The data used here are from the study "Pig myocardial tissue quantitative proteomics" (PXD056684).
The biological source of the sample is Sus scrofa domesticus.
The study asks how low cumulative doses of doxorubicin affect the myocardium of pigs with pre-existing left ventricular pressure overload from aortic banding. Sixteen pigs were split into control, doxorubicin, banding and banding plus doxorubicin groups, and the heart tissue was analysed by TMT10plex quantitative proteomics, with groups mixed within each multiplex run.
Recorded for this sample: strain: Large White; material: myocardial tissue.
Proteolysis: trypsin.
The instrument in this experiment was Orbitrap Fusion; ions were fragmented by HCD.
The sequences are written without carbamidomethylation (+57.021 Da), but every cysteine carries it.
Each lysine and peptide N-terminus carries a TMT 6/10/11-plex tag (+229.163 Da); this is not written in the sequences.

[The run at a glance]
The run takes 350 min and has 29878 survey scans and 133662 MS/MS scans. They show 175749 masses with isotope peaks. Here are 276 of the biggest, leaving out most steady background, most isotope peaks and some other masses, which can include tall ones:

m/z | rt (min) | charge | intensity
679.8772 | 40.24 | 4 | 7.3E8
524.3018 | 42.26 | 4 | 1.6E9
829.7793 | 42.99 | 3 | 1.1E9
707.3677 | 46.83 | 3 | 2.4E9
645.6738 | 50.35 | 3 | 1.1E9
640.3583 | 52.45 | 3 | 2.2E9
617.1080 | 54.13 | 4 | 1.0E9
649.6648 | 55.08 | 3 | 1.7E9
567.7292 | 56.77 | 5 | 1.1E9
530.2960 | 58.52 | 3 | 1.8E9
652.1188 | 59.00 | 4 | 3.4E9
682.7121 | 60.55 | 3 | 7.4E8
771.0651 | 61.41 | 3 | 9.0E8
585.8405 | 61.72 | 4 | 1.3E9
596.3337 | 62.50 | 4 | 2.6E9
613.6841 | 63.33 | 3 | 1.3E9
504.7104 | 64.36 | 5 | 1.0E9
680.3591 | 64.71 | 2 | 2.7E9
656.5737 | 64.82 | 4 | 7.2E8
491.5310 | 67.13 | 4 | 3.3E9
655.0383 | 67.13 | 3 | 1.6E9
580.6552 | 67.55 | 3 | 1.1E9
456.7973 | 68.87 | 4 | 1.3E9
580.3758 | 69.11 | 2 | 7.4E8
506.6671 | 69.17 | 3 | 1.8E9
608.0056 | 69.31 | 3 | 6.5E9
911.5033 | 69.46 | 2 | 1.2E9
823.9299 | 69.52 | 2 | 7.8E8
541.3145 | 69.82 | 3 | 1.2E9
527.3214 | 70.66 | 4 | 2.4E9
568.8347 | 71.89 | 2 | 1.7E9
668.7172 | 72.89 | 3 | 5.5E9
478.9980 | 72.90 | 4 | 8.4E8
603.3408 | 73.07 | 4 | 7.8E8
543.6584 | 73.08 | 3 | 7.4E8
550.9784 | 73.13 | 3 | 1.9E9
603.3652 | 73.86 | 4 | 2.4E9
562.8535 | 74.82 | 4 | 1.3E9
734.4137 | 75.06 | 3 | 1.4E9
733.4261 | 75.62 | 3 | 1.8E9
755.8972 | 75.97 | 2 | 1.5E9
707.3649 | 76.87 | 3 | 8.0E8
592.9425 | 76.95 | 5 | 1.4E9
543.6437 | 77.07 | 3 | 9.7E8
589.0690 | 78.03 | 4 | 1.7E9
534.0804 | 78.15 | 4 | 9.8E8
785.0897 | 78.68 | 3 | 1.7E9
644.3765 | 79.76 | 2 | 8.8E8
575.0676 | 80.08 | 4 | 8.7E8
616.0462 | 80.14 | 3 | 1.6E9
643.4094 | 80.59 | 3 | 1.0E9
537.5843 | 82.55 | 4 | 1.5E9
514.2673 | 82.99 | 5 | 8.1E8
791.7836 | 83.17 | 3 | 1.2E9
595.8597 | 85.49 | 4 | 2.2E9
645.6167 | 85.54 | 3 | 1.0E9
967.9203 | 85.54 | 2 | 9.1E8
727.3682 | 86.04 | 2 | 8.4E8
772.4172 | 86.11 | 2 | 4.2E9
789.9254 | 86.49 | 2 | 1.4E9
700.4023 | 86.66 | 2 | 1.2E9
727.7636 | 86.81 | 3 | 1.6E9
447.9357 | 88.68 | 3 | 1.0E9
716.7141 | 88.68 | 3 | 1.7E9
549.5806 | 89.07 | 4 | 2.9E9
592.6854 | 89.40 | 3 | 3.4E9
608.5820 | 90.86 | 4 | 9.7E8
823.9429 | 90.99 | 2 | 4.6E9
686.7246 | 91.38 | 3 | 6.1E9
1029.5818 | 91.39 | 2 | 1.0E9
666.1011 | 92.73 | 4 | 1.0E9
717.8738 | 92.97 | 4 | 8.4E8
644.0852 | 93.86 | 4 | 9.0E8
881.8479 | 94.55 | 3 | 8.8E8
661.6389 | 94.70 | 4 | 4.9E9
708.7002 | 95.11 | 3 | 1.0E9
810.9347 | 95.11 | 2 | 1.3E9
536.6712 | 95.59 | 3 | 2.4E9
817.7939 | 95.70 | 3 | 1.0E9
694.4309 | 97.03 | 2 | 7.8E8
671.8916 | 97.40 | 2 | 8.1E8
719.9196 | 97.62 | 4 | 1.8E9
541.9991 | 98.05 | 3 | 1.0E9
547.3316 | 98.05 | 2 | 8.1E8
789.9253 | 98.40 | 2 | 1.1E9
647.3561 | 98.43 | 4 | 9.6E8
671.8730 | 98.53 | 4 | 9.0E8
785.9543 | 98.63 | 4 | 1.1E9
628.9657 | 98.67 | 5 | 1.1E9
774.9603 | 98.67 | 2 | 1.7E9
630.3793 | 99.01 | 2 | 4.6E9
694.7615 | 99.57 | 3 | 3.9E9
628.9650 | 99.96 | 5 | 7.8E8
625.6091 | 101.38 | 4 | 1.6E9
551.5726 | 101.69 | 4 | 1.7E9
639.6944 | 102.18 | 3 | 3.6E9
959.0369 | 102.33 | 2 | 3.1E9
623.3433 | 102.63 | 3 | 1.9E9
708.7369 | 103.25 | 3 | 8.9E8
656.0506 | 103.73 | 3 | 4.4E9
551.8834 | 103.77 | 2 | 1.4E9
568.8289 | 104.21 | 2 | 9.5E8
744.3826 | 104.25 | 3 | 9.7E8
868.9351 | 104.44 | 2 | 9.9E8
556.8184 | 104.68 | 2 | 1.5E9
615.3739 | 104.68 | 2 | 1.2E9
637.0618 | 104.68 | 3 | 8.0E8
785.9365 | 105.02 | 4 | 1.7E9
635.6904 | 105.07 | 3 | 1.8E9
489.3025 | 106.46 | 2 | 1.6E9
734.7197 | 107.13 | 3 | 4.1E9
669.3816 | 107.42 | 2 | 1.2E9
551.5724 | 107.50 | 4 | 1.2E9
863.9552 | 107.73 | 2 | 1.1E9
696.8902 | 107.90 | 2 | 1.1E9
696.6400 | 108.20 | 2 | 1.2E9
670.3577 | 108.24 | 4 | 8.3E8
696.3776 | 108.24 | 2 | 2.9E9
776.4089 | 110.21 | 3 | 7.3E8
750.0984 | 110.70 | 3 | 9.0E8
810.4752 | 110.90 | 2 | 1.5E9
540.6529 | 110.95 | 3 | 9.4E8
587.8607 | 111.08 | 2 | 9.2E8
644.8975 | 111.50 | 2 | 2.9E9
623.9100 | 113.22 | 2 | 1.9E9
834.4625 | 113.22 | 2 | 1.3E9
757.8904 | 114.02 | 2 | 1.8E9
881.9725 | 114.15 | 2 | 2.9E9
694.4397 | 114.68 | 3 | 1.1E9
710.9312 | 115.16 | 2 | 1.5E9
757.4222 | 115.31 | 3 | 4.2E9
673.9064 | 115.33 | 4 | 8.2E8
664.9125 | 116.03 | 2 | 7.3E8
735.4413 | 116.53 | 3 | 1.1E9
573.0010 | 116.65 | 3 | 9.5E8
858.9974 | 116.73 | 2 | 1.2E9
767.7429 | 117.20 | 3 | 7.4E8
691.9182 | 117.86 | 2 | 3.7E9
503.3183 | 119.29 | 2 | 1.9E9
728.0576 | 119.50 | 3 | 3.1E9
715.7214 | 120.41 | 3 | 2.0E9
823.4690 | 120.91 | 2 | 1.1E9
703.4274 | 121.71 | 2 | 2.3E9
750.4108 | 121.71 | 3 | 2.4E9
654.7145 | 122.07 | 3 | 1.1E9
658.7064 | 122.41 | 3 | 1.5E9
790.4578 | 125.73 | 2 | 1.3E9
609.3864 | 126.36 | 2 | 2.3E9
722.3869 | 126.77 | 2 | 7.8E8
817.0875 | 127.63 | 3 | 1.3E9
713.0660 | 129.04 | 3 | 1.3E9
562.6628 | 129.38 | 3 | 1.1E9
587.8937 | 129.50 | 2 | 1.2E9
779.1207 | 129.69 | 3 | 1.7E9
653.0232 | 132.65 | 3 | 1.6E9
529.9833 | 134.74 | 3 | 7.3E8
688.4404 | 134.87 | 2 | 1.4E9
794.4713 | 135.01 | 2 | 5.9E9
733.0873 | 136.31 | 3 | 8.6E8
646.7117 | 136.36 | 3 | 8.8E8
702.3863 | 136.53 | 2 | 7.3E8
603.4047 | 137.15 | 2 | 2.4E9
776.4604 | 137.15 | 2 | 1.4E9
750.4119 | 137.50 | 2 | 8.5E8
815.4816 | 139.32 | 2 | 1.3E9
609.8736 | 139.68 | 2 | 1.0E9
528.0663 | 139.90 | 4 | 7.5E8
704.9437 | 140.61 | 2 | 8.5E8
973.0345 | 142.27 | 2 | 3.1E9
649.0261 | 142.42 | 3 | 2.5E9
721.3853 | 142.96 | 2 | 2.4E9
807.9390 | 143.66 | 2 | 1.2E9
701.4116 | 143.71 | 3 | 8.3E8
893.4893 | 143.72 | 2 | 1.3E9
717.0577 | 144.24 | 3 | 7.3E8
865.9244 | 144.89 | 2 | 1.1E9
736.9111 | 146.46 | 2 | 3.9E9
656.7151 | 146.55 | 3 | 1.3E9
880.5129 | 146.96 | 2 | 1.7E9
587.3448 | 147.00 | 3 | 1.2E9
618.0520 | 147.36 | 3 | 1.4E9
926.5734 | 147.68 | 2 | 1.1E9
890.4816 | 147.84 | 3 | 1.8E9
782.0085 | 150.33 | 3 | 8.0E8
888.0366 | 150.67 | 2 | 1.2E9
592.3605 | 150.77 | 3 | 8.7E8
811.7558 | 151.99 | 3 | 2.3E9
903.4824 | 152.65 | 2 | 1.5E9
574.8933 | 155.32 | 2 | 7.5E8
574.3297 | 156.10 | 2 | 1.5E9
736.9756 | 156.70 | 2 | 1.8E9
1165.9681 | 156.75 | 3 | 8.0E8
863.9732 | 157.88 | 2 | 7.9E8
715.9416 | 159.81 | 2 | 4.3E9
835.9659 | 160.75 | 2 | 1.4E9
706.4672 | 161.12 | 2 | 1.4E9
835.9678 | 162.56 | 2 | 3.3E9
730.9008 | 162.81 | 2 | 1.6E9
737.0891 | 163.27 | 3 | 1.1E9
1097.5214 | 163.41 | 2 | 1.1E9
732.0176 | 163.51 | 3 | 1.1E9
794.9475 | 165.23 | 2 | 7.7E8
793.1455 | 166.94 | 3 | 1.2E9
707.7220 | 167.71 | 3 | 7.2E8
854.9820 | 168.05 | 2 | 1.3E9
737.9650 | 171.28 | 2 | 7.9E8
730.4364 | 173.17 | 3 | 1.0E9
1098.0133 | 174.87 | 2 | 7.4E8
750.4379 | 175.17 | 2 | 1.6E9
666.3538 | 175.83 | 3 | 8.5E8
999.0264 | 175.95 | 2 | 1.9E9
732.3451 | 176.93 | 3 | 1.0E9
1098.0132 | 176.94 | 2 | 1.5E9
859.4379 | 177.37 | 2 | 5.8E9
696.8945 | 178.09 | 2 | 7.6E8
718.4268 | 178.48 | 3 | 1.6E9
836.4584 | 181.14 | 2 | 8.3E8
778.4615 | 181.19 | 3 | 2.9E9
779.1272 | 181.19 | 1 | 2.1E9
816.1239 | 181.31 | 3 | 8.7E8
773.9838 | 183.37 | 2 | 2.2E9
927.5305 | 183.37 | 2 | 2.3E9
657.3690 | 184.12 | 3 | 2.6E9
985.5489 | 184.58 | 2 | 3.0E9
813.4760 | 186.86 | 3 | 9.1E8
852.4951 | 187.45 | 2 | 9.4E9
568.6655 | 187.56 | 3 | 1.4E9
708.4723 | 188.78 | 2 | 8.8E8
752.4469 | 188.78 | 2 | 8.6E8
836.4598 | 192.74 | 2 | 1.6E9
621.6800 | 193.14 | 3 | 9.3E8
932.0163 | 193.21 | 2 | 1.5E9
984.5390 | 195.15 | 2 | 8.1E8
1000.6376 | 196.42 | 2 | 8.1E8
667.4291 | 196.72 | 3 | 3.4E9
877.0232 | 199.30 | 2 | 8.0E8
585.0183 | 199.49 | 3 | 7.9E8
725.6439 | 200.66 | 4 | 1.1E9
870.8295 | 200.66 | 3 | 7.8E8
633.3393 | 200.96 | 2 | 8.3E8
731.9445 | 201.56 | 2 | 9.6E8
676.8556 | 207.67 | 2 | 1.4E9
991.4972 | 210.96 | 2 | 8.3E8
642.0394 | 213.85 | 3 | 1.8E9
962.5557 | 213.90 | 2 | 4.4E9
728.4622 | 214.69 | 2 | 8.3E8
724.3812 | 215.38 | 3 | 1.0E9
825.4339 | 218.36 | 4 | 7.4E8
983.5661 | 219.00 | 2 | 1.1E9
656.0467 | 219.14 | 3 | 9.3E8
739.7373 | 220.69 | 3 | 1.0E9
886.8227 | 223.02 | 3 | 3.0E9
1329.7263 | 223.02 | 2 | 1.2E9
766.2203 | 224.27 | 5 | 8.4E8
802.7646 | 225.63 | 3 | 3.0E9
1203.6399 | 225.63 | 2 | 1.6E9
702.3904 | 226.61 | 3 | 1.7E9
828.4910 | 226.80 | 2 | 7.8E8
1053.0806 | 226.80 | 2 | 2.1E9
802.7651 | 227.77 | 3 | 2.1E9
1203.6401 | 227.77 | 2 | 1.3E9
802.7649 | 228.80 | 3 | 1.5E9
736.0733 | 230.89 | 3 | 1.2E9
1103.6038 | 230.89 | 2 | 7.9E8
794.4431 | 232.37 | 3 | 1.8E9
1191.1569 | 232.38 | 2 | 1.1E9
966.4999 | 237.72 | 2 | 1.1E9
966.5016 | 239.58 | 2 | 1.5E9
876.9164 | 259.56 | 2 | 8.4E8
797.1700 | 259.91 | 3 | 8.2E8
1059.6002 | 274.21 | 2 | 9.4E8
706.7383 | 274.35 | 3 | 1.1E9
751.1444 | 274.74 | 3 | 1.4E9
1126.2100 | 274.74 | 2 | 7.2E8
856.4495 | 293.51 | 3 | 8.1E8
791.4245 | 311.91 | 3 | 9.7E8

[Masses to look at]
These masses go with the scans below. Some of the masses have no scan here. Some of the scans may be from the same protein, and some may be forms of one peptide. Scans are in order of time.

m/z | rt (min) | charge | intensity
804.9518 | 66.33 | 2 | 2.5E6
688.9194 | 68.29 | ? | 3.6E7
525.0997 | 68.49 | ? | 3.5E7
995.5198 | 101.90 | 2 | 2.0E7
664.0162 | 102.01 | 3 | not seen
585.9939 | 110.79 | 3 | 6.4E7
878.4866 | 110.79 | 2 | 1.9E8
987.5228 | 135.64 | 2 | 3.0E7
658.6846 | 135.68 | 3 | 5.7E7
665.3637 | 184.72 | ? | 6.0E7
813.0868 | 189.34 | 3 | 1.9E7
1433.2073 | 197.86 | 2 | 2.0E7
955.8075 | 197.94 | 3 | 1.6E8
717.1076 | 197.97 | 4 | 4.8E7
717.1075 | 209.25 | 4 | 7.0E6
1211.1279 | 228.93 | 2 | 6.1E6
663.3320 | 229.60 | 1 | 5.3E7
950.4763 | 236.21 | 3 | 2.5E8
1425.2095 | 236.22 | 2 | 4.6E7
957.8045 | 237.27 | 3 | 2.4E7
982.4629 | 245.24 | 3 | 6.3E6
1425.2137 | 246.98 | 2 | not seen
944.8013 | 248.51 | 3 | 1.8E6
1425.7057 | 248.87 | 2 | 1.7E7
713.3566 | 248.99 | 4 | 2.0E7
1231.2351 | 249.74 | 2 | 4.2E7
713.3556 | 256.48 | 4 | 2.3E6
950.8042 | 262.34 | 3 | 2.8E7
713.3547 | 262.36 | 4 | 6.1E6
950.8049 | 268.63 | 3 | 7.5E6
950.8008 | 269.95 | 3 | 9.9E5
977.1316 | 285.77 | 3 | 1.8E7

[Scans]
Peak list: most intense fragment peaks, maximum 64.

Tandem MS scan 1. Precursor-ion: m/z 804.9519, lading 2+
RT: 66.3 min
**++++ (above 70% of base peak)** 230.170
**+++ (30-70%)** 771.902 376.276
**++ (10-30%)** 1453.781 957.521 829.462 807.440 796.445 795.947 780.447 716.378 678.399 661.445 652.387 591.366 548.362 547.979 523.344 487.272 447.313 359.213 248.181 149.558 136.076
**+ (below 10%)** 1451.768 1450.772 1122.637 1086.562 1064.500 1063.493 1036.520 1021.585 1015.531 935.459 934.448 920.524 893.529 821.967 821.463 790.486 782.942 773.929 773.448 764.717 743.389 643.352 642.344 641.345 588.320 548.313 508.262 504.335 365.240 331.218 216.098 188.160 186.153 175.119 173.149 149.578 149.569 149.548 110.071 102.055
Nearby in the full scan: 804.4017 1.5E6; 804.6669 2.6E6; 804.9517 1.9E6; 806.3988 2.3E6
Identified fragments: imm E 102.055; tag ion 230.170; a1 331.218; b1 359.213; y1 376.276; b2 487.272; y2 523.344; b3 588.320; y3 652.387; b4 716.378; y4 780.447; precursor-H2O++ 795.947; precursor-NH3++ 796.445; b5 829.462; y5 893.529; b6 957.521; y6 1021.585; b7 1086.562; y7 1122.637
Best match: EQTQIQEFK
Match confidence: high
Source protein: MYL2 (MYL2, Q8MHY0)

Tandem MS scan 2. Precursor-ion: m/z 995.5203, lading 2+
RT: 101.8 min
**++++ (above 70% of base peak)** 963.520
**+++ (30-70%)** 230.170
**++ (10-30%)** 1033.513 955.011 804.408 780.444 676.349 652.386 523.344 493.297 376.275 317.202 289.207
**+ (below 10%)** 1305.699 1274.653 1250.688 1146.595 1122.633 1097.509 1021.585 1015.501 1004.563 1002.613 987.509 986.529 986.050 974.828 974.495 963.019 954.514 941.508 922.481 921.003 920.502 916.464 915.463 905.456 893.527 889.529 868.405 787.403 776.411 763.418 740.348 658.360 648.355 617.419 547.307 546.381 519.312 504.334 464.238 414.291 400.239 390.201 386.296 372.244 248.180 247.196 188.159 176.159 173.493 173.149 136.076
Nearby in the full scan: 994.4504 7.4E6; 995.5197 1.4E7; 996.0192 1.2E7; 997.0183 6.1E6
Relative to scan 1, this peptide measures about 381.14 Da heavier. Recurring here: scan 1's y1, y2, y3, y4, y5, y6 and y7. Moved by the same mass: that scan's b1 to 740.348 (b4 here), b2 to 868.405 (b5 here), b4 to 1097.509 (b7 here).
Identified fragments: tag ion 230.170; a1 289.207; b1 317.202; y1 376.275; b2-CH4SO 400.239; b2 464.238; y2 523.344; b3-CH4SO 547.307; y3 652.386; b4-CH4SO 676.349; b4 740.348; y4-NH3 763.418; y4 780.444; b5-CH4SO 804.408; b5 868.405; y5 893.527; b6-CH4SO 905.456; precursor-CH4SO++ 963.520; y6-NH3 1004.563; y6 1021.585; b7-CH4SO 1033.513; b7 1097.509; y7 1122.633; b8-CH4SO 1146.595; y8 1250.688; b9-CH4SO 1274.653
Best match: SM(+15.99)FEQTQIQEFK
Match confidence: high
Source protein: MYL2 (MYL2, Q8MHY0)

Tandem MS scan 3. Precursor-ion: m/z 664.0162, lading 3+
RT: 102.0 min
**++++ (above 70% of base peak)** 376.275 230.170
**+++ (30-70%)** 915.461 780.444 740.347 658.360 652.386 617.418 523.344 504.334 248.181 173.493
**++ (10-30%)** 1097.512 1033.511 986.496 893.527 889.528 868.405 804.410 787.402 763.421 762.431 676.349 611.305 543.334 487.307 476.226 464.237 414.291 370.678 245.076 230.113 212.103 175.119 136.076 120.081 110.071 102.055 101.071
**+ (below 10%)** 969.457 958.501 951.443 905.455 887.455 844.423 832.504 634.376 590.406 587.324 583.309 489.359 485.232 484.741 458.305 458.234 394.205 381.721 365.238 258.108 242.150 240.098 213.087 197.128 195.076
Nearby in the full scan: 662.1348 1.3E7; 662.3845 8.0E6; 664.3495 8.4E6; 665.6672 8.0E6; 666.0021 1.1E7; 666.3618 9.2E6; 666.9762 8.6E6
The same neutral mass as scan 2, in a different charge state and at about the same time. Recurring here: scan 2's b4, b5, b7, y1, y2, y3, y4 and y5.
Identified fragments: imm Q 101.071; imm E 102.055; imm F 120.081; tag ion 230.170; y1 376.275; y4-H2O++ 381.721; b2 464.237; y2 523.344; a3 583.309; b3 611.305; y3-H2O 634.376; y3 652.386; b4-CH4SO 676.349; b4 740.347; y4-H2O 762.431; y4-NH3 763.421; y4 780.444; b5-CH4SO 804.410; b5 868.405; y5 893.527; b6-CH4SO 905.455; b6-H2O 951.443; b6 969.457; b7-CH4SO 1033.511; b7 1097.512
Best match: SM(+15.99)FEQTQIQEFK
Match confidence: high
Source protein: MYL2 (MYL2, Q8MHY0)

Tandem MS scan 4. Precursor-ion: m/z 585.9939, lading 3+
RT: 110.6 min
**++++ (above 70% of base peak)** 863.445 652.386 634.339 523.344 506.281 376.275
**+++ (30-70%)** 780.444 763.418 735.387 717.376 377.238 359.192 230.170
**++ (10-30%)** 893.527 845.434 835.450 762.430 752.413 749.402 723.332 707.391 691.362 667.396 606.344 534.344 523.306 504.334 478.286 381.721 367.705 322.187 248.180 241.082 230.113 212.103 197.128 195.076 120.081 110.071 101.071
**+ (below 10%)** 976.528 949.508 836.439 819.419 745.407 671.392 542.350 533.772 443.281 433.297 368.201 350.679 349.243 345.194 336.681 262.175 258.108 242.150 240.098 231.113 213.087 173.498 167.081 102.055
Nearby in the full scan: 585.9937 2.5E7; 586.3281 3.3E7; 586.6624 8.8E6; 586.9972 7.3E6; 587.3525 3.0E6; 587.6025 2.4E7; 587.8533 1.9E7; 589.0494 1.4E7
Compared with scan 1, the neutral mass is about 147.07 Da heavier. Shared peaks include that scan's y1, y2, y3, y4 and y5. Shifted by that mass: scan 1's b1 to 506.281 (b2 here), b2 to 634.339 (b3 here), b3 to 735.387 (b4 here), b4 to 863.445 (b5 here), b5 to 976.528 (b6 here).
Identified fragments: imm Q 101.071; imm E 102.055; imm F 120.081; int(QT-H2O) 212.103; int(QT) 230.113; tag ion 230.170; int(EQ-H2O) 240.098; int(QI) 242.150; int(EQ) 258.108; y2++ 262.175; a1 349.243; y1 376.275; b1 377.238; y4-H2O++ 381.721; a2 478.286; b2 506.281; y2 523.344; a3 606.344; b3 634.339; y3 652.386; a4 707.391; b4-H2O 717.376; b4 735.387; y4-H2O 762.430; y4-NH3 763.418; y4 780.444; a5 835.450; b5-H2O 845.434; b5 863.445; y5 893.527; b6 976.528
Best match: FEQTQIQEFK
Match confidence: high
Source protein: MYL2 (MYL2, Q8MHY0)

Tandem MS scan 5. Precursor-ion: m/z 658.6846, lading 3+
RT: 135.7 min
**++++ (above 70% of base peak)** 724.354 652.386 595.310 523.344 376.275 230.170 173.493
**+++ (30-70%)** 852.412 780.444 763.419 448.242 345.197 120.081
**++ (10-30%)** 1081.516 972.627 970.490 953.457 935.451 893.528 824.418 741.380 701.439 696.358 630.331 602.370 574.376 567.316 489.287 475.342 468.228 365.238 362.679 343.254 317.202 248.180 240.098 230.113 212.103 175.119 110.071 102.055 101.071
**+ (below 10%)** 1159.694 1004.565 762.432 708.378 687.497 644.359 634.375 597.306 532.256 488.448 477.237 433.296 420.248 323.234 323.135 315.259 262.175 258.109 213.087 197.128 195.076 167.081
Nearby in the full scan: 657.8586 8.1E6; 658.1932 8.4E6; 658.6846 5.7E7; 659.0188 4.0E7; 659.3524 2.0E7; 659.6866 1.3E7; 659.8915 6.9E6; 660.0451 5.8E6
Relative to scan 2, this peptide measures about 15.99 Da lighter. Recurring here: that scan's b1, y1, y2, y3, y4 and y5. Shifted by that mass: that scan's b2 to 448.242, b4 to 724.354, b5 to 852.412, b7 to 1081.516.
Identified fragments: imm Q 101.071; imm E 102.055; imm F 120.081; int(QT-H2O) 212.103; int(QT) 230.113; tag ion 230.170; int(EQ-H2O) 240.098; int(EQ) 258.109; y2++ 262.175; b1 317.202; y1 376.275; a2 420.248; b2 448.242; y2 523.344; a3 567.316; b3 595.310; y3-H2O 634.375; y3 652.386; a4 696.358; b4 724.354; y4-H2O 762.432; y4-NH3 763.419; y4 780.444; a5 824.418; b5 852.412; y5 893.528; b6-H2O 935.451; b6 953.457; y6-NH3 1004.565; b7 1081.516
Best match: SMFEQTQIQEFK
Match confidence: high
Source protein: MYL2 (MYL2, Q8MHY0)

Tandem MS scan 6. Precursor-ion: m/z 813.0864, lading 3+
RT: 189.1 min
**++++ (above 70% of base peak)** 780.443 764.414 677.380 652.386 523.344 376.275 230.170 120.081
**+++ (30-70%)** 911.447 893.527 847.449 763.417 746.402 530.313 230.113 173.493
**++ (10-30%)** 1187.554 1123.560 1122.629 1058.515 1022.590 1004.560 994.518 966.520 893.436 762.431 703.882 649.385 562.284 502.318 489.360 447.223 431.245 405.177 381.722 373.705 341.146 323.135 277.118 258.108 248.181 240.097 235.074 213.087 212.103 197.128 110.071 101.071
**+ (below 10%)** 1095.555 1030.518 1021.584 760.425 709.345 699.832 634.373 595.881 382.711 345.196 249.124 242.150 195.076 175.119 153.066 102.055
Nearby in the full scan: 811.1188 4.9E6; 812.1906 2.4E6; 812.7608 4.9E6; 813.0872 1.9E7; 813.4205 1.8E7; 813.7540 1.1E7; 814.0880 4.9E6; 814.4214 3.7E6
Compared with scan 3, this peptide measures about 447.21 Da heavier. Recurring here: that scan's y1, y2, y3, y4 and y5. Moved by the same mass: scan 3's b2 to 911.447 (b6 here), b3 to 1058.515 (b7 here), b4 to 1187.554 (b8 here).
Identified fragments: imm Q 101.071; imm E 102.055; imm F 120.081; int(QT-H2O) 212.103; int(QT) 230.113; tag ion 230.170; int(SM(+15.99)) 235.074; int(EQ-H2O) 240.097; int(QI) 242.150; int(FE-CO) 249.124; int(EQ) 258.108; int(FE) 277.118; y1 376.275; y4-H2O++ 381.722; int(FEQ) 405.177; b2 431.245; a3 502.318; y2 523.344; b3 530.313; y3-H2O 634.373; a4 649.385; y3 652.386; b4 677.380; b5-H2O 746.402; y4-H2O 762.431; y4-NH3 763.417; b5 764.414; y4 780.443; b6-CH4SO 847.449; b6-H2O 893.436; y5 893.527; b6 911.447; b7-CH4SO 994.518; y6-NH3 1004.560; y6 1021.584; a7 1030.518; b7 1058.515; y7 1122.629; b8-CH4SO 1123.560; b8 1187.554
Best match: SNVFSM(+15.99)FEQTQIQEFK
Match confidence: high
Source protein: MYL2 (MYL2, Q8MHY0)

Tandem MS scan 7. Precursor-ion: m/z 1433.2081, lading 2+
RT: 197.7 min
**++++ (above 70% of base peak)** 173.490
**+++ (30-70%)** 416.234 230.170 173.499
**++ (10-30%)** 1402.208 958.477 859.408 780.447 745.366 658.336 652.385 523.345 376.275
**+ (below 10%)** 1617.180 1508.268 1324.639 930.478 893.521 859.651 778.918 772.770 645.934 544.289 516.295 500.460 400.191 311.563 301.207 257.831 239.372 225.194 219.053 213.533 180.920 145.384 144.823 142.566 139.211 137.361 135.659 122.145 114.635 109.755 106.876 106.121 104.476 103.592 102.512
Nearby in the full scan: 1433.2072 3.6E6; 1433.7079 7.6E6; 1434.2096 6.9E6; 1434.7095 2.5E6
Relative to scan 6, this peptide measures about 428.16 Da heavier. Recurring here: scan 6's y1, y2, y3, y4 and y5. Shifted by that mass: scan 6's b2 to 859.408 (b7 here), b3 to 958.477 (b8 here).
Identified fragments: tag ion 230.170; b1 301.207; y1 376.275; b2 416.234; a4 516.295; y2 523.345; b4 544.289; y3 652.385; b5 658.336; b6 745.366; y4 780.447; b7 859.408; y5 893.521; a8 930.478; b8 958.477
Best match: ADGANSNVFSM(+15.99)FEQTQIQEFK
Match confidence: high
Source protein: MYL2 (MYL2, Q8MHY0)

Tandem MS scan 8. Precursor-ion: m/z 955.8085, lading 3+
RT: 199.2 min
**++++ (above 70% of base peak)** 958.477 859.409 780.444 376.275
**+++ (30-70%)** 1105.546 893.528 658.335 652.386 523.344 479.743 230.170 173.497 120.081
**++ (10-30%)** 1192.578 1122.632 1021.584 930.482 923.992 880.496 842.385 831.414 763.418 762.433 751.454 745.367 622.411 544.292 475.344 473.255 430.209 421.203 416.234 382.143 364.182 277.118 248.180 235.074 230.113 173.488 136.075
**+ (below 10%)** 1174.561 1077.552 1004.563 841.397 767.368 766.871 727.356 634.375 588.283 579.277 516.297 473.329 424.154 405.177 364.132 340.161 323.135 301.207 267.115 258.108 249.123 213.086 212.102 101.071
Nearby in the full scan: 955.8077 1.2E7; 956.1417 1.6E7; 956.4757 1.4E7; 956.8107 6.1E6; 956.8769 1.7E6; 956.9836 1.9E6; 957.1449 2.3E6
Same neutral mass as scan 7, at another charge. Shared peaks include that scan's b6, b7, b8, y1, y2, y3, y4 and y5.
Identified fragments: imm Q 101.071; imm F 120.081; int(QT-H2O) 212.102; int(QT) 230.113; tag ion 230.170; int(SM(+15.99)) 235.074; int(FE-CO) 249.123; int(EQ) 258.108; int(FE) 277.118; b1 301.207; int(FSM(+15.99)-H2O) 364.132; y1 376.275; int(FSM(+15.99)) 382.143; int(FEQ) 405.177; b2 416.234; int(M(+15.99)FE) 424.154; b3 473.255; a4 516.297; y2 523.344; b4 544.292; y3-H2O 634.375; y3 652.386; b5 658.335; b6-H2O 727.356; b6 745.367; y4-H2O 762.433; y4-NH3 763.418; y4 780.444; a7 831.414; b7-H2O 841.397; b7-NH3 842.385; b7 859.409; y5 893.528; a8 930.482; b8 958.477; y6-NH3 1004.563; y6 1021.584; a9 1077.552; b9 1105.546; y7 1122.632; b10-H2O 1174.561; b10 1192.578
Best match: ADGANSNVFSM(+15.99)FEQTQIQEFK
Match confidence: high
Source protein: MYL2 (MYL2, Q8MHY0)

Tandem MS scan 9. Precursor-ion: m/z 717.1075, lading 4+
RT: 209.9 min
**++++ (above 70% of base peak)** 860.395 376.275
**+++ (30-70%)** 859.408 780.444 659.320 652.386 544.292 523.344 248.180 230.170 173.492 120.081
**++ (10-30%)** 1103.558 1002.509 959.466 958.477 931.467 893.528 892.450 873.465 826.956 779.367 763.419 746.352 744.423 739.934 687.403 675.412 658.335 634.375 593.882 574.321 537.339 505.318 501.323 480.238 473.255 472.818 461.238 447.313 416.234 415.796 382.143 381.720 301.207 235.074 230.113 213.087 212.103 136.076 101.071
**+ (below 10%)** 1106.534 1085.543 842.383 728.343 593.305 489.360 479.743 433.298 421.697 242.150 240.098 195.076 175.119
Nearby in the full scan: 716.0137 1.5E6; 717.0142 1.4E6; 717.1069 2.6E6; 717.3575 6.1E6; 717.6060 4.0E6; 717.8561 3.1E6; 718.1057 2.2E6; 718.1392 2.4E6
The same neutral mass as scan 7, in a different charge state, but 12 min later. Shared peaks include that scan's b5, b7, b8, y1, y2, y3, y4 and y5.
Identified fragments: imm Q 101.071; imm F 120.081; int(QT-H2O) 212.103; int(QT) 230.113; tag ion 230.170; int(SM(+15.99)) 235.074; int(QI) 242.150; b1 301.207; y1 376.275; y4-H2O++ 381.720; int(FSM(+15.99)) 382.143; b2 416.234; b3 473.255; y2 523.344; b4 544.292; y3-H2O 634.375; y3 652.386; b5 658.335; b6-NH3 728.343; y4-NH3 763.419; y4 780.444; b7-NH3 842.383; b7 859.408; y5 893.528; b8 958.477
Best match: ADGANSNVFSM(+15.99)FEQTQIQEFK
Match confidence: high
Source protein: MYL2 (MYL2, Q8MHY0)

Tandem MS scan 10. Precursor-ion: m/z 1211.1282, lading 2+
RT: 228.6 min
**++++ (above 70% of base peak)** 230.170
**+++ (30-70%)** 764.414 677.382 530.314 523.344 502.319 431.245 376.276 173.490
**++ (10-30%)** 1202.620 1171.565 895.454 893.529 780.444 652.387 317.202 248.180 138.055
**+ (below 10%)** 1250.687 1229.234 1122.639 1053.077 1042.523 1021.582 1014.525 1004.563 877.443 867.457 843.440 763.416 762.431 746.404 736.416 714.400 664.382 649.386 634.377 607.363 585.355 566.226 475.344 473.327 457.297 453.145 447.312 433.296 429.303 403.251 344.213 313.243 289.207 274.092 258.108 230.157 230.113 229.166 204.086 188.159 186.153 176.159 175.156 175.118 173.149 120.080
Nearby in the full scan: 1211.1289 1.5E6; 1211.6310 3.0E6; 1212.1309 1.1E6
Relative to scan 6, the neutral mass is about 16.00 Da lighter. Recurring here: that scan's b5, y1, y2, y3, y4, y5, y6 and y7. Shifted by that mass: that scan's b6 to 895.454, b7 to 1042.523, b8 to 1171.565.
Identified fragments: imm F 120.080; int(QT) 230.113; tag ion 230.170; int(EQ) 258.108; a1 289.207; b1 317.202; y1 376.276; a2 403.251; b2 431.245; a3 502.319; y2 523.344; b3 530.314; y3-H2O 634.377; a4 649.386; y3 652.387; b4 677.382; a5 736.416; b5-H2O 746.404; y4-H2O 762.431; y4-NH3 763.416; b5 764.414; y4 780.444; a6 867.457; b6-H2O 877.443; y5 893.529; b6 895.454; y6-NH3 1004.563; a7 1014.525; y6 1021.582; b7 1042.523; y7 1122.639; b8 1171.565; precursor-NH3++ 1202.620; y8 1250.687
Best match: SNVFSMFEQTQIQEFK
Match confidence: high
Source protein: MYL2 (MYL2, Q8MHY0)

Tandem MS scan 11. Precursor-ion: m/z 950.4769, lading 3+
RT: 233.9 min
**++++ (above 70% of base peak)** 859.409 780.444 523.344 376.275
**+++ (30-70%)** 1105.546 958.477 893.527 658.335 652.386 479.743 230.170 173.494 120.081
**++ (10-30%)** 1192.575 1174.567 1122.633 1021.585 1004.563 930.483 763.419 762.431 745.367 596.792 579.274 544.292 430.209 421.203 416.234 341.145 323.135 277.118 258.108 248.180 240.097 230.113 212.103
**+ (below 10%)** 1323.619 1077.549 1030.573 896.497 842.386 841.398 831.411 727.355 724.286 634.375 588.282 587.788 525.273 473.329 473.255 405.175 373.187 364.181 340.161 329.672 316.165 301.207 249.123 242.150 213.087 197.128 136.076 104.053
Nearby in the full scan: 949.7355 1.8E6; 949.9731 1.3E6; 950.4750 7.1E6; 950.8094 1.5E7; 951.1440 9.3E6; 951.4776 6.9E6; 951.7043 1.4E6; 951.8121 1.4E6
Relative to scan 9, the neutral mass is about 15.99 Da lighter. The peaks in common include scan 9's b5, b7, b8, y1, y2, y3, y4 and y5.
Identified fragments: imm M 104.053; imm F 120.081; int(QT-H2O) 212.103; int(QT) 230.113; tag ion 230.170; int(EQ-H2O) 240.097; int(QI) 242.150; int(FE-CO) 249.123; int(EQ) 258.108; int(FE) 277.118; b1 301.207; y1 376.275; int(FEQ) 405.175; b2 416.234; b3 473.255; y2 523.344; b4 544.292; y3-H2O 634.375; y3 652.386; b5 658.335; b6-H2O 727.355; b6 745.367; y4-H2O 762.431; y4-NH3 763.419; y4 780.444; a7 831.411; b7-H2O 841.398; b7-NH3 842.386; b7 859.409; y5 893.527; a8 930.483; b8 958.477; y6-NH3 1004.563; y6 1021.585; a9 1077.549; b9 1105.546; y7 1122.633; b10-H2O 1174.567; b10 1192.575; b11 1323.619
Best match: ADGANSNVFSMFEQTQIQEFK
Match confidence: high
Source protein: MYL2 (MYL2, Q8MHY0)

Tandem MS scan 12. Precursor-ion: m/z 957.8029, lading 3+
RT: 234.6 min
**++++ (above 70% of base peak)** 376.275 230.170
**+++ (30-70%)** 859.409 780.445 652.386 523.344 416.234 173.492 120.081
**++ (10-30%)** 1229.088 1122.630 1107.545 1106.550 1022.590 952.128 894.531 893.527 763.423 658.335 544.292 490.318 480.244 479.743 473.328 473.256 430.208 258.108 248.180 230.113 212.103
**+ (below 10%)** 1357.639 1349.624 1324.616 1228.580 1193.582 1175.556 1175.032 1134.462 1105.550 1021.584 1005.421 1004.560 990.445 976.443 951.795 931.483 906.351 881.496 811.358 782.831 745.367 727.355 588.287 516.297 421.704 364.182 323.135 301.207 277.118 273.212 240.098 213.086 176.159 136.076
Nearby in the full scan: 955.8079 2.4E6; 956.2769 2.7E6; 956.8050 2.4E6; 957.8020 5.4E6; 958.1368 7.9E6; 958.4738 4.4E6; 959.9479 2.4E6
Against scan 11, the neutral mass is about 21.98 Da heavier. The peaks in common include scan 11's b9, y1, y2, y3, y4, y5, y6 and y7.
Identified fragments: imm F 120.081; int(QT-H2O) 212.103; int(QT) 230.113; tag ion 230.170; int(QE-H2O) 240.098; int(QE) 258.108; a1 273.212; int(EF) 277.118; b1 301.207; y1 376.275; b2 416.234; b3 473.256; a4 516.297; y2 523.344; b4 544.292; y3 652.386; b5 658.335; b6-H2O 727.355; b6 745.367; y4-NH3 763.423; y4 780.445; b7 859.409; y5 893.527; precursor-H2O+++ 951.795; precursor-NH3+++ 952.128; y6-NH3 1004.560; y6 1021.584; b9 1105.550; b9 13C 1106.550; y16++ 1107.545; y7 1122.630; b10-NH3 1175.556; y19++ 1228.580; y19++ 13C 1229.088
Best match: ADGANSNVFSMFEQTQIQEFK plus a sodium ion in place of a proton (+21.982 Da), site not determined
Match confidence: fairly high
Source protein: MYL2 (MYL2, Q8MHY0)

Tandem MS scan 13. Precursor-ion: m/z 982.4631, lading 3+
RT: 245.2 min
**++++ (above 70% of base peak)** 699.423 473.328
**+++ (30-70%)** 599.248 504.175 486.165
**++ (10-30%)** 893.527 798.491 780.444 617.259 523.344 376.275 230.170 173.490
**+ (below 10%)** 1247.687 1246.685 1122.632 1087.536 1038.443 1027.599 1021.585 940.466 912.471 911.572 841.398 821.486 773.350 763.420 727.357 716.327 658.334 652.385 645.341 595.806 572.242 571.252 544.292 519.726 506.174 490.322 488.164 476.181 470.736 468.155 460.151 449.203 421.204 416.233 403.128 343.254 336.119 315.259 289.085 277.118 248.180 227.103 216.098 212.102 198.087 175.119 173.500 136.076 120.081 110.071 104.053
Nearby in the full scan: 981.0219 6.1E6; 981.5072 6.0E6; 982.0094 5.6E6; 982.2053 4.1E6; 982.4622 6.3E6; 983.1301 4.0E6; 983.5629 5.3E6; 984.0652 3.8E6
Relative to scan 8, this peptide measures about 79.96 Da heavier. Shared peaks include that scan's b5, y1, y2, y3, y4, y5, y6 and y7. Shifted by that mass: that scan's b8 to 1038.443.
Identified fragments: imm M 104.053; imm F 120.081; tag ion 230.170; y1 376.275; b2 416.233; y2 523.344; b4 544.292; y3 652.385; b5 658.334; b6-H3PO4 727.357; y4-NH3 763.420; y4 780.444; b7-H3PO4 841.398; y5 893.527; b8-H3PO4 940.466; y6 1021.585; b8 1038.443; b9-H3PO4 1087.536; y7 1122.632
Best match: ADGANS(+79.97)NVFSM(+15.99)FEQTQIQEFK
Match confidence: high
Source protein: MYL2 (MYL2, Q8MHY0)

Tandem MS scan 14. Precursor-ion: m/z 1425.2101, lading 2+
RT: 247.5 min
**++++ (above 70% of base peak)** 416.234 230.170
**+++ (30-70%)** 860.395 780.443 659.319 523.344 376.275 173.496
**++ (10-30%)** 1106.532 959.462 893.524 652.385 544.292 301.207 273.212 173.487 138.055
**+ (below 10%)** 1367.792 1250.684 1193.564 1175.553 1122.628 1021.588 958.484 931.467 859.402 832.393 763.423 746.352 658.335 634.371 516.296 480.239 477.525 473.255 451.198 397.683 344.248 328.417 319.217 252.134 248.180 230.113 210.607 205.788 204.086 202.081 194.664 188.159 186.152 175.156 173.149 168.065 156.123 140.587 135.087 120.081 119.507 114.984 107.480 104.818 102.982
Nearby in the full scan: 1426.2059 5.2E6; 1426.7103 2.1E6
The same neutral mass as scan 11, at another charge, but 14 min later. Recurring here: scan 11's b8, y1, y2, y3, y4, y5, y6 and y7.
Identified fragments: imm F 120.081; int(NS) 202.081; int(QT) 230.113; tag ion 230.170; a1 273.212; b1 301.207; y1 376.275; b2 416.234; b3 473.255; a4 516.296; y2 523.344; b4 544.292; y3-H2O 634.371; y3 652.385; b5 658.335; y4-NH3 763.423; y4 780.443; b7 859.402; y5 893.524; b8 958.484; y6 1021.588; y7 1122.628; b10-NH3 1175.553; y8 1250.684
Best match: ADGANSNVFSMFEQTQIQEFK
Match confidence: high
Source protein: MYL2 (MYL2, Q8MHY0)

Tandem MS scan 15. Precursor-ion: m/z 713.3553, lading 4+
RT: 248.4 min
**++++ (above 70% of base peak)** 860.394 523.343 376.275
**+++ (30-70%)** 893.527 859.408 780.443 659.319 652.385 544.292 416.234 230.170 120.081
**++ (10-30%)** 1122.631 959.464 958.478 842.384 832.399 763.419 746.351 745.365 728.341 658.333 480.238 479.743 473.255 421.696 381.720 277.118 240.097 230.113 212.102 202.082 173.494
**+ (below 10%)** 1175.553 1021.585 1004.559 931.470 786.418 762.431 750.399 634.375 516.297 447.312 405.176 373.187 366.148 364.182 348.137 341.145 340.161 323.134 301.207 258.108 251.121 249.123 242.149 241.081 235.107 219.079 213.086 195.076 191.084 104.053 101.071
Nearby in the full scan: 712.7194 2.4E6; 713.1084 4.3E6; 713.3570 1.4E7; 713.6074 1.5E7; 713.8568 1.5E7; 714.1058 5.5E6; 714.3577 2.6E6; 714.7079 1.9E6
Relative to scan 11, the neutral mass is about 0.98 Da heavier. The peaks in common include that scan's b4, y1, y2, y3, y4, y5, y6 and y7. Shifted by that mass: scan 11's b5 to 659.319, b6 to 746.351, b7 to 860.394, b8 to 959.464.
Identified fragments: imm Q 101.071; imm M 104.053; imm F 120.081; int(SM-CO) 191.084; int(SN) 202.082; int(QT-H2O) 212.102; int(SM) 219.079; int(QT) 230.113; tag ion 230.170; int(FS) 235.107; int(EQ-H2O) 240.097; int(QI) 242.149; int(FE-CO) 249.123; int(EQ) 258.108; int(FE) 277.118; b1 301.207; int(FSM-H2O) 348.137; int(FSM) 366.148; y1 376.275; y4-H2O++ 381.720; int(FEQ) 405.176; b2 416.234; b3 473.255; a4 516.297; y2 523.343; b4 544.292; y3-H2O 634.375; y3 652.385; b5 659.319; b6-H2O 728.341; b6 746.351; y4-H2O 762.431; y4-NH3 763.419; y4 780.443; a7 832.399; b7-H2O 842.384; b7 860.394; y5 893.527; a8 931.470; b8 959.464; y6-NH3 1004.559; y6 1021.585; y7 1122.631; b10-H2O 1175.553
Best match: ADGAN(+0.98)SNVFSMFEQTQIQEFK
Match confidence: medium
Close rivals: ADGANSN(+0.98)VFSMFEQTQIQEFK (very low)
Positional isomers that this scan does not fully resolve.
Source protein: MYL2 (MYL2, Q8MHY0)

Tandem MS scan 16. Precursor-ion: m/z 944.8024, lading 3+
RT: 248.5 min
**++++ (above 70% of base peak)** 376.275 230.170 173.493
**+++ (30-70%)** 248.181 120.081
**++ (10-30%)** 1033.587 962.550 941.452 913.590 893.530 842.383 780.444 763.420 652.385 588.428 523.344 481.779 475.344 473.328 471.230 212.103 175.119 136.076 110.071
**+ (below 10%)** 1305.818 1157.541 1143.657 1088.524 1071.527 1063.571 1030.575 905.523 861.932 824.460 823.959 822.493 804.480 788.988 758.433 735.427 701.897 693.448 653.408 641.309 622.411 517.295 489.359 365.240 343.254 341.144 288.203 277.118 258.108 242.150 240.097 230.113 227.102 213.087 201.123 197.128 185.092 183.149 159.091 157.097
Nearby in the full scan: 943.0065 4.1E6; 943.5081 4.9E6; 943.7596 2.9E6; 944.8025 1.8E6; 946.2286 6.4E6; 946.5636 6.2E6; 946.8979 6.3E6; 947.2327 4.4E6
Identified fragments: imm F 120.081; tag ion 230.170; y1 376.275; y2 523.344; b5 641.309; y3 652.385; y4-NH3 763.420; y4 780.444; b7 842.383; y5 893.530; b8 941.452; b9 1088.524; b10-H2O 1157.541
Best match: ADGAN(-17.03)SNVFSMFEQTQIQEFK
Match confidence: very low
Source protein: MYL2 (MYL2, Q8MHY0), if the peptide is right

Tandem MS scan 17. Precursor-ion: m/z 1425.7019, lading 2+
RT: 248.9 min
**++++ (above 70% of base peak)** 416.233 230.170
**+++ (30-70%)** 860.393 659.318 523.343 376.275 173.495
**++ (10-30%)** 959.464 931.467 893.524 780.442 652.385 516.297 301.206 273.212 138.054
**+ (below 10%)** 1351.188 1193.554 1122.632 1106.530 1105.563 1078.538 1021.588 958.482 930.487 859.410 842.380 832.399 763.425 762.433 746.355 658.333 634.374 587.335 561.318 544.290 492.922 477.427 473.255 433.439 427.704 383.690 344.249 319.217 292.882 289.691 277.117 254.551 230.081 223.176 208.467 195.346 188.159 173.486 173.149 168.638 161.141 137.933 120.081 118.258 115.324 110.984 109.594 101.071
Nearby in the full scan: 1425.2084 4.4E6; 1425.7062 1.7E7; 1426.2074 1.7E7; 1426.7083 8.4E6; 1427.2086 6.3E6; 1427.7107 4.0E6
Against scan 11, this peptide measures about 0.98 Da heavier. The peaks in common include scan 11's b4, y1, y2, y3, y4, y5, y6 and y7. Moved by the same mass: that scan's b5 to 659.318, b6 to 746.355, b7 to 860.393, b8 to 959.464, b9 to 1106.530.
Identified fragments: imm Q 101.071; imm F 120.081; tag ion 230.170; a1 273.212; int(FE) 277.117; b1 301.206; y1 376.275; b2 416.233; b3 473.255; a4 516.297; y2 523.343; b4 544.290; y3-H2O 634.374; y3 652.385; b5 659.318; b6 746.355; y4-H2O 762.433; y4 780.442; a7 832.399; b7-H2O 842.380; b7 860.393; y5 893.524; a8 931.467; b8 959.464; y6 1021.588; a9 1078.538; b9 1106.530; y7 1122.632; b10 1193.554
Best match: ADGAN(+0.98)SNVFSMFEQTQIQEFK
Match confidence: fairly high
Source protein: MYL2 (MYL2, Q8MHY0)

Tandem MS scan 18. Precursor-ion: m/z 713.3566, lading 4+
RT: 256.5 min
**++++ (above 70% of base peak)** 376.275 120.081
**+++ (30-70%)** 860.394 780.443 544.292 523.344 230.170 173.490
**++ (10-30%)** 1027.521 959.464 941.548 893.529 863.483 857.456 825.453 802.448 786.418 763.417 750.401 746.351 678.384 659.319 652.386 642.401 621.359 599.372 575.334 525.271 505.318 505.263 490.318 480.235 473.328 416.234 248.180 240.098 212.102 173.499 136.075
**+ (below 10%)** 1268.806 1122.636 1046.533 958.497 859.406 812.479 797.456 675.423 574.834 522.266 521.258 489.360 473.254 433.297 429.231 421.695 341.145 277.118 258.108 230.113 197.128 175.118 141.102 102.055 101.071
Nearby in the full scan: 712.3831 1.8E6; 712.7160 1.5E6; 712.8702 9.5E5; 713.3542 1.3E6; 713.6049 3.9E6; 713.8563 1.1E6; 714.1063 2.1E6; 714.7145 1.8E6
Same neutral mass as scan 17, in a different charge state, but 8 min later. Shared peaks include that scan's b7, b8, y1, y2, y3, y4, y5 and y7.
Identified fragments: imm Q 101.071; imm E 102.055; imm F 120.081; int(QT-H2O) 212.102; int(QT) 230.113; tag ion 230.170; int(EQ-H2O) 240.098; int(EQ) 258.108; int(FE) 277.118; y1 376.275; b2 416.234; b3 473.254; y2 523.344; b4 544.292; y3 652.386; b5 659.319; b6 746.351; y4-NH3 763.417; y4 780.443; b7 860.394; y5 893.529; b8 959.464; y7 1122.636
Best match: ADGAN(+0.98)SNVFSMFEQTQIQEFK
Match confidence: high
Source protein: MYL2 (MYL2, Q8MHY0)

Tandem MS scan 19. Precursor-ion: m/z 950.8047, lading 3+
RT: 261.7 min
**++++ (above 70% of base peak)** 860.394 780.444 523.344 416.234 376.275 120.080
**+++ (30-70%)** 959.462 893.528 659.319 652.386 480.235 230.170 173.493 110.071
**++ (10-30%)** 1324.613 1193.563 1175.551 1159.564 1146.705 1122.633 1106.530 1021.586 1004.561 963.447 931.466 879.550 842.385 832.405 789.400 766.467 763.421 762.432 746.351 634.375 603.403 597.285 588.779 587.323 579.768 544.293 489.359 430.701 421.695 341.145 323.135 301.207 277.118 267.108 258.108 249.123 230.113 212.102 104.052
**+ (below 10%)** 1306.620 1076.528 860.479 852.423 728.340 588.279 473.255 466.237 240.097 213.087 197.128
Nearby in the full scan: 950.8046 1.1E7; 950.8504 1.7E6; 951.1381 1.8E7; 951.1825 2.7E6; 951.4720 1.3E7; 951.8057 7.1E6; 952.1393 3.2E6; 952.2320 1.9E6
The same neutral mass as scan 17, in a different charge state, but 13 min later. The peaks in common include that scan's b10, y1, y2, y3, y4, y5, y6 and y7.
Identified fragments: imm M 104.052; imm F 120.080; int(QT-H2O) 212.102; int(QT) 230.113; tag ion 230.170; int(EQ-H2O) 240.097; int(FE-CO) 249.123; int(EQ) 258.108; int(FE) 277.118; b1 301.207; y1 376.275; b2 416.234; b3 473.255; y2 523.344; b4 544.293; y3-H2O 634.375; y3 652.386; b5 659.319; b6-H2O 728.340; b6 746.351; y4-H2O 762.432; y4-NH3 763.421; y4 780.444; b7-H2O 842.385; b7 860.394; y5 893.528; a8 931.466; b8 959.462; y6-NH3 1004.561; y6 1021.586; b9 1106.530; y7 1122.633; b10-H2O 1175.551; b10 1193.563; b11 1324.613
Best match: ADGAN(+0.98)SNVFSMFEQTQIQEFK
Match confidence: high
Source protein: MYL2 (MYL2, Q8MHY0)

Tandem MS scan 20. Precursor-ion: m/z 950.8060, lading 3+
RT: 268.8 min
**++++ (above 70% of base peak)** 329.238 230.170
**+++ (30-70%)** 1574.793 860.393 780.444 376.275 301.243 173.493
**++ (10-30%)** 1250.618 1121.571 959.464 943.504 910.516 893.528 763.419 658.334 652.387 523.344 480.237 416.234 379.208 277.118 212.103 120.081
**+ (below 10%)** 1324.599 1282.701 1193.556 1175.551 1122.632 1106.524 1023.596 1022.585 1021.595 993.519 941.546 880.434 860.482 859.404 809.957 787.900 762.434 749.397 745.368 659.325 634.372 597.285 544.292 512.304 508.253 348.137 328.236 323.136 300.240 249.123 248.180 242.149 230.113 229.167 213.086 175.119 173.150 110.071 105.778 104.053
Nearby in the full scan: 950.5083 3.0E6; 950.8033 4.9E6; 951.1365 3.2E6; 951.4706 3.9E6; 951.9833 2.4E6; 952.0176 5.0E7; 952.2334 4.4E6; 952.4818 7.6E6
Same neutral mass as scan 18, at another charge, but 12 min later. A modification may sit on another residue here, which would move the fragments between the two sites. Recurring here: that scan's b7, b8, y1, y2, y3, y4, y5 and y7.
Identified fragments: imm M 104.053; imm F 120.081; tag ion 230.170; y1 376.275; b2 416.234; y2 523.344; b4 544.292; y3-H2O 634.372; y3 652.387; b5 658.334; b6 745.368; y4-H2O 762.434; y4-NH3 763.419; y4 780.444; b7 860.393; y5 893.528; b8 959.464; y6 1021.595; b9 1106.524; y7 1122.632; b10-H2O 1175.551; b10 1193.556; b11 1324.599
Best match: ADGANSN(+0.98)VFSMFEQTQIQEFK
Match confidence: high
Source protein: MYL2 (MYL2, Q8MHY0)

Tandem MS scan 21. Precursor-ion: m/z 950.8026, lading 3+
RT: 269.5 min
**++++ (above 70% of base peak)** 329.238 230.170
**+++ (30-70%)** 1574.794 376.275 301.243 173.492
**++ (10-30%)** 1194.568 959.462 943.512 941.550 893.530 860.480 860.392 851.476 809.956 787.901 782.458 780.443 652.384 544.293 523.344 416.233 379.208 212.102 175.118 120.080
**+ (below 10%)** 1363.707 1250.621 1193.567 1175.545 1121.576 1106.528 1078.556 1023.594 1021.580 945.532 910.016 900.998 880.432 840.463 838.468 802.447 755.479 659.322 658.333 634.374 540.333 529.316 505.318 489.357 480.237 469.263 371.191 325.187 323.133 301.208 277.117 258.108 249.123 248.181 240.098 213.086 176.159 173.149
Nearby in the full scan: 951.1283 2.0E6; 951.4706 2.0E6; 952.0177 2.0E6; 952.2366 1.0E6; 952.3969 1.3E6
The same neutral mass as scan 17, at another charge, but 21 min later. A modification may sit on another residue here, which would move the fragments between the two sites. The peaks in common include that scan's b9, b10, y1, y2, y3, y4, y5 and y6.
Identified fragments: imm F 120.080; tag ion 230.170; b1 301.208; int(IQE) 371.191; y1 376.275; b2 416.233; y2 523.344; b4 544.293; y3-H2O 634.374; y3 652.384; b5 658.333; y4 780.443; b7 860.392; y5 893.530; b8 959.462; y6 1021.580; b9 1106.528; b10-H2O 1175.545; b10 1193.567
Best match: ADGANSN(+0.98)VFSMFEQTQIQEFK
Match confidence: low
Close rivals: ADGAN(+0.98)SNVFSMFEQTQIQEFK (very low)
Positional isomers that this scan does not fully resolve.
Source protein: MYL2 (MYL2, Q8MHY0)

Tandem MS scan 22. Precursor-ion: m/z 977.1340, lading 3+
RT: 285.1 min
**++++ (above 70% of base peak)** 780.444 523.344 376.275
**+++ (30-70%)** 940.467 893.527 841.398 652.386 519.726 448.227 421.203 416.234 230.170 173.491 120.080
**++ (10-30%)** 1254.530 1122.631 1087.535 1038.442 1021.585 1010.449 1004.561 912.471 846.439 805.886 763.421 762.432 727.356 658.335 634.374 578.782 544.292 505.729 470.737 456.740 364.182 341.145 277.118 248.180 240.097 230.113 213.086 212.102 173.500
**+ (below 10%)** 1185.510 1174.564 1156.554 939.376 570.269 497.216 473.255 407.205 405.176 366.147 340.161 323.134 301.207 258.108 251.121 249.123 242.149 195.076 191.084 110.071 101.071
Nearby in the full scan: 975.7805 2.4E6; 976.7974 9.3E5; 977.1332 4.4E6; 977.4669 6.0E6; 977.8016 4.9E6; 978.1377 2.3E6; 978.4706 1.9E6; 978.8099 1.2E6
Relative to scan 13, the neutral mass is about 15.99 Da lighter. Shared peaks include scan 13's b8, y1, y2, y3, y4, y5, y6 and y7.
Identified fragments: imm Q 101.071; imm F 120.080; int(QT-H2O) 212.102; int(QT) 230.113; tag ion 230.170; int(EQ-H2O) 240.097; int(QI) 242.149; int(FE-CO) 249.123; int(EQ) 258.108; int(FE) 277.118; b1 301.207; int(FSM) 366.147; y1 376.275; int(FEQ) 405.176; b2 416.234; b3 473.255; y2 523.344; b4 544.292; y3-H2O 634.374; y3 652.386; b5 658.335; b6-H3PO4 727.356; y4-H2O 762.432; y4-NH3 763.421; y4 780.444; b7-H3PO4 841.398; y5 893.527; b7 939.376; b8-H3PO4 940.467; y6-NH3 1004.561; a8 1010.449; y6 1021.585; b8 1038.442; b9-H3PO4 1087.535; y7 1122.631; b10-H3PO4 1174.564; b9 1185.510; b10-H2O 1254.530
Best match: ADGANS(+79.97)NVFSMFEQTQIQEFK
Match confidence: high
Source protein: MYL2 (MYL2, Q8MHY0)

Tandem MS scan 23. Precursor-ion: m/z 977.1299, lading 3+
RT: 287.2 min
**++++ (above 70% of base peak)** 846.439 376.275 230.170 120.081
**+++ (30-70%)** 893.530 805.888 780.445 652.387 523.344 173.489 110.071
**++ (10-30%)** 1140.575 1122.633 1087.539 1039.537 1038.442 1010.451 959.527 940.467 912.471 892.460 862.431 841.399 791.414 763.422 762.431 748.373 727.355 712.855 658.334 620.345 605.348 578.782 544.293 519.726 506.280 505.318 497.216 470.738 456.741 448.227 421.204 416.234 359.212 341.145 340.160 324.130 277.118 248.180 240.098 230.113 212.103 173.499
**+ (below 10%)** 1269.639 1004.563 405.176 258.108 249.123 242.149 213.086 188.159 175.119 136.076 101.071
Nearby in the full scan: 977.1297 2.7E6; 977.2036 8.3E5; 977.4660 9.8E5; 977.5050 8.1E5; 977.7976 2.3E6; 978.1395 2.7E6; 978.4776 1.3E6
The same precursor as scan 22, but 2 min later. Shared peaks include scan 22's b5, b8, y1, y2, y3, y4, y5 and y7.
Identified fragments: imm Q 101.071; imm F 120.081; tag ion 230.170; y1 376.275; int(FEQ) 405.176; b2 416.234; y2 523.344; b4 544.293; y3 652.387; b5 658.334; b6-H3PO4 727.355; y4-H2O 762.431; y4-NH3 763.422; y4 780.445; b7-H3PO4 841.399; y5 893.530; b8-H3PO4 940.467; y6-NH3 1004.563; a8 1010.451; b8 1038.442; b9-H3PO4 1087.539; y7 1122.633
Best match: ADGANS(+79.97)NVFSMFEQTQIQEFK
Match confidence: high
Source protein: MYL2 (MYL2, Q8MHY0)

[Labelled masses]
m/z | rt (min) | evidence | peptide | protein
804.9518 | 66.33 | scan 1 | EQTQIQEFK | MYL2
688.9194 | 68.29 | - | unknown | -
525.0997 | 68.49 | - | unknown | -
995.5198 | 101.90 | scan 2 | SM(+15.99)FEQTQIQEFK | MYL2
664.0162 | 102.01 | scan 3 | SM(+15.99)FEQTQIQEFK | MYL2
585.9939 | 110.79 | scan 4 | FEQTQIQEFK | MYL2
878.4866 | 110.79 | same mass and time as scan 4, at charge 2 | FEQTQIQEFK | MYL2
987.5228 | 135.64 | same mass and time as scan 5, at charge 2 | SMFEQTQIQEFK | MYL2
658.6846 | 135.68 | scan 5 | SMFEQTQIQEFK | MYL2
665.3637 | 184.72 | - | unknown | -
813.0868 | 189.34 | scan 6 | SNVFSM(+15.99)FEQTQIQEFK | MYL2
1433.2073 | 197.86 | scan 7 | ADGANSNVFSM(+15.99)FEQTQIQEFK | MYL2
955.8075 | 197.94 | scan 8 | ADGANSNVFSM(+15.99)FEQTQIQEFK | MYL2
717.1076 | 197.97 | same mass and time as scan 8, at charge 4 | ADGANSNVFSM(+15.99)FEQTQIQEFK | MYL2
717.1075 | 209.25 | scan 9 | ADGANSNVFSM(+15.99)FEQTQIQEFK | MYL2
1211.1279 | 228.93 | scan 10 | SNVFSMFEQTQIQEFK | MYL2
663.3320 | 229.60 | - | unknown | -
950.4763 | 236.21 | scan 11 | ADGANSNVFSMFEQTQIQEFK | MYL2
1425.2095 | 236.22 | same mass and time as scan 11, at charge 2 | ADGANSNVFSMFEQTQIQEFK | MYL2
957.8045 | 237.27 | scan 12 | ADGANSNVFSMFEQTQIQEFK, carrying a sodium ion in place of a proton (+21.982 Da) at an undetermined site | MYL2
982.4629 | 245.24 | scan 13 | ADGANS(+79.97)NVFSM(+15.99)FEQTQIQEFK | MYL2
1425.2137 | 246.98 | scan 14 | ADGANSNVFSMFEQTQIQEFK | MYL2
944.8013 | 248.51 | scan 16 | ADGAN(-17.03)SNVFSMFEQTQIQEFK (only a guess) | MYL2, if the peptide is right
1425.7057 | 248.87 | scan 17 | ADGAN(+0.98)SNVFSMFEQTQIQEFK | MYL2
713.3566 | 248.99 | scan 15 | ADGAN(+0.98)SNVFSMFEQTQIQEFK (site uncertain) | MYL2
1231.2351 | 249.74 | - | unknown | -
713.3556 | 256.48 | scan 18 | ADGAN(+0.98)SNVFSMFEQTQIQEFK | MYL2
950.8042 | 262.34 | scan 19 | ADGAN(+0.98)SNVFSMFEQTQIQEFK | MYL2
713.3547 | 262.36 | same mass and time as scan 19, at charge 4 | ADGAN(+0.98)SNVFSMFEQTQIQEFK | MYL2
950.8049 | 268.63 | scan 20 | ADGANSN(+0.98)VFSMFEQTQIQEFK | MYL2
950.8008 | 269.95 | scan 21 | ADGANSN(+0.98)VFSMFEQTQIQEFK (site uncertain) | MYL2
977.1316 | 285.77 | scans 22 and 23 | ADGANS(+79.97)NVFSMFEQTQIQEFK | MYL2

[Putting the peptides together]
- Scans 1, 2, 3, 4, 5, 6, 7, 8, 9, 10, 11, 12, 13, 14, 15, 17, 18, 19, 20, 21, 22 and 23: 5 peptides of MYL2 (MYL2, Q8MHY0). These scans cover residues 10-30 of its 166 residues. Scan 16 may belong here too.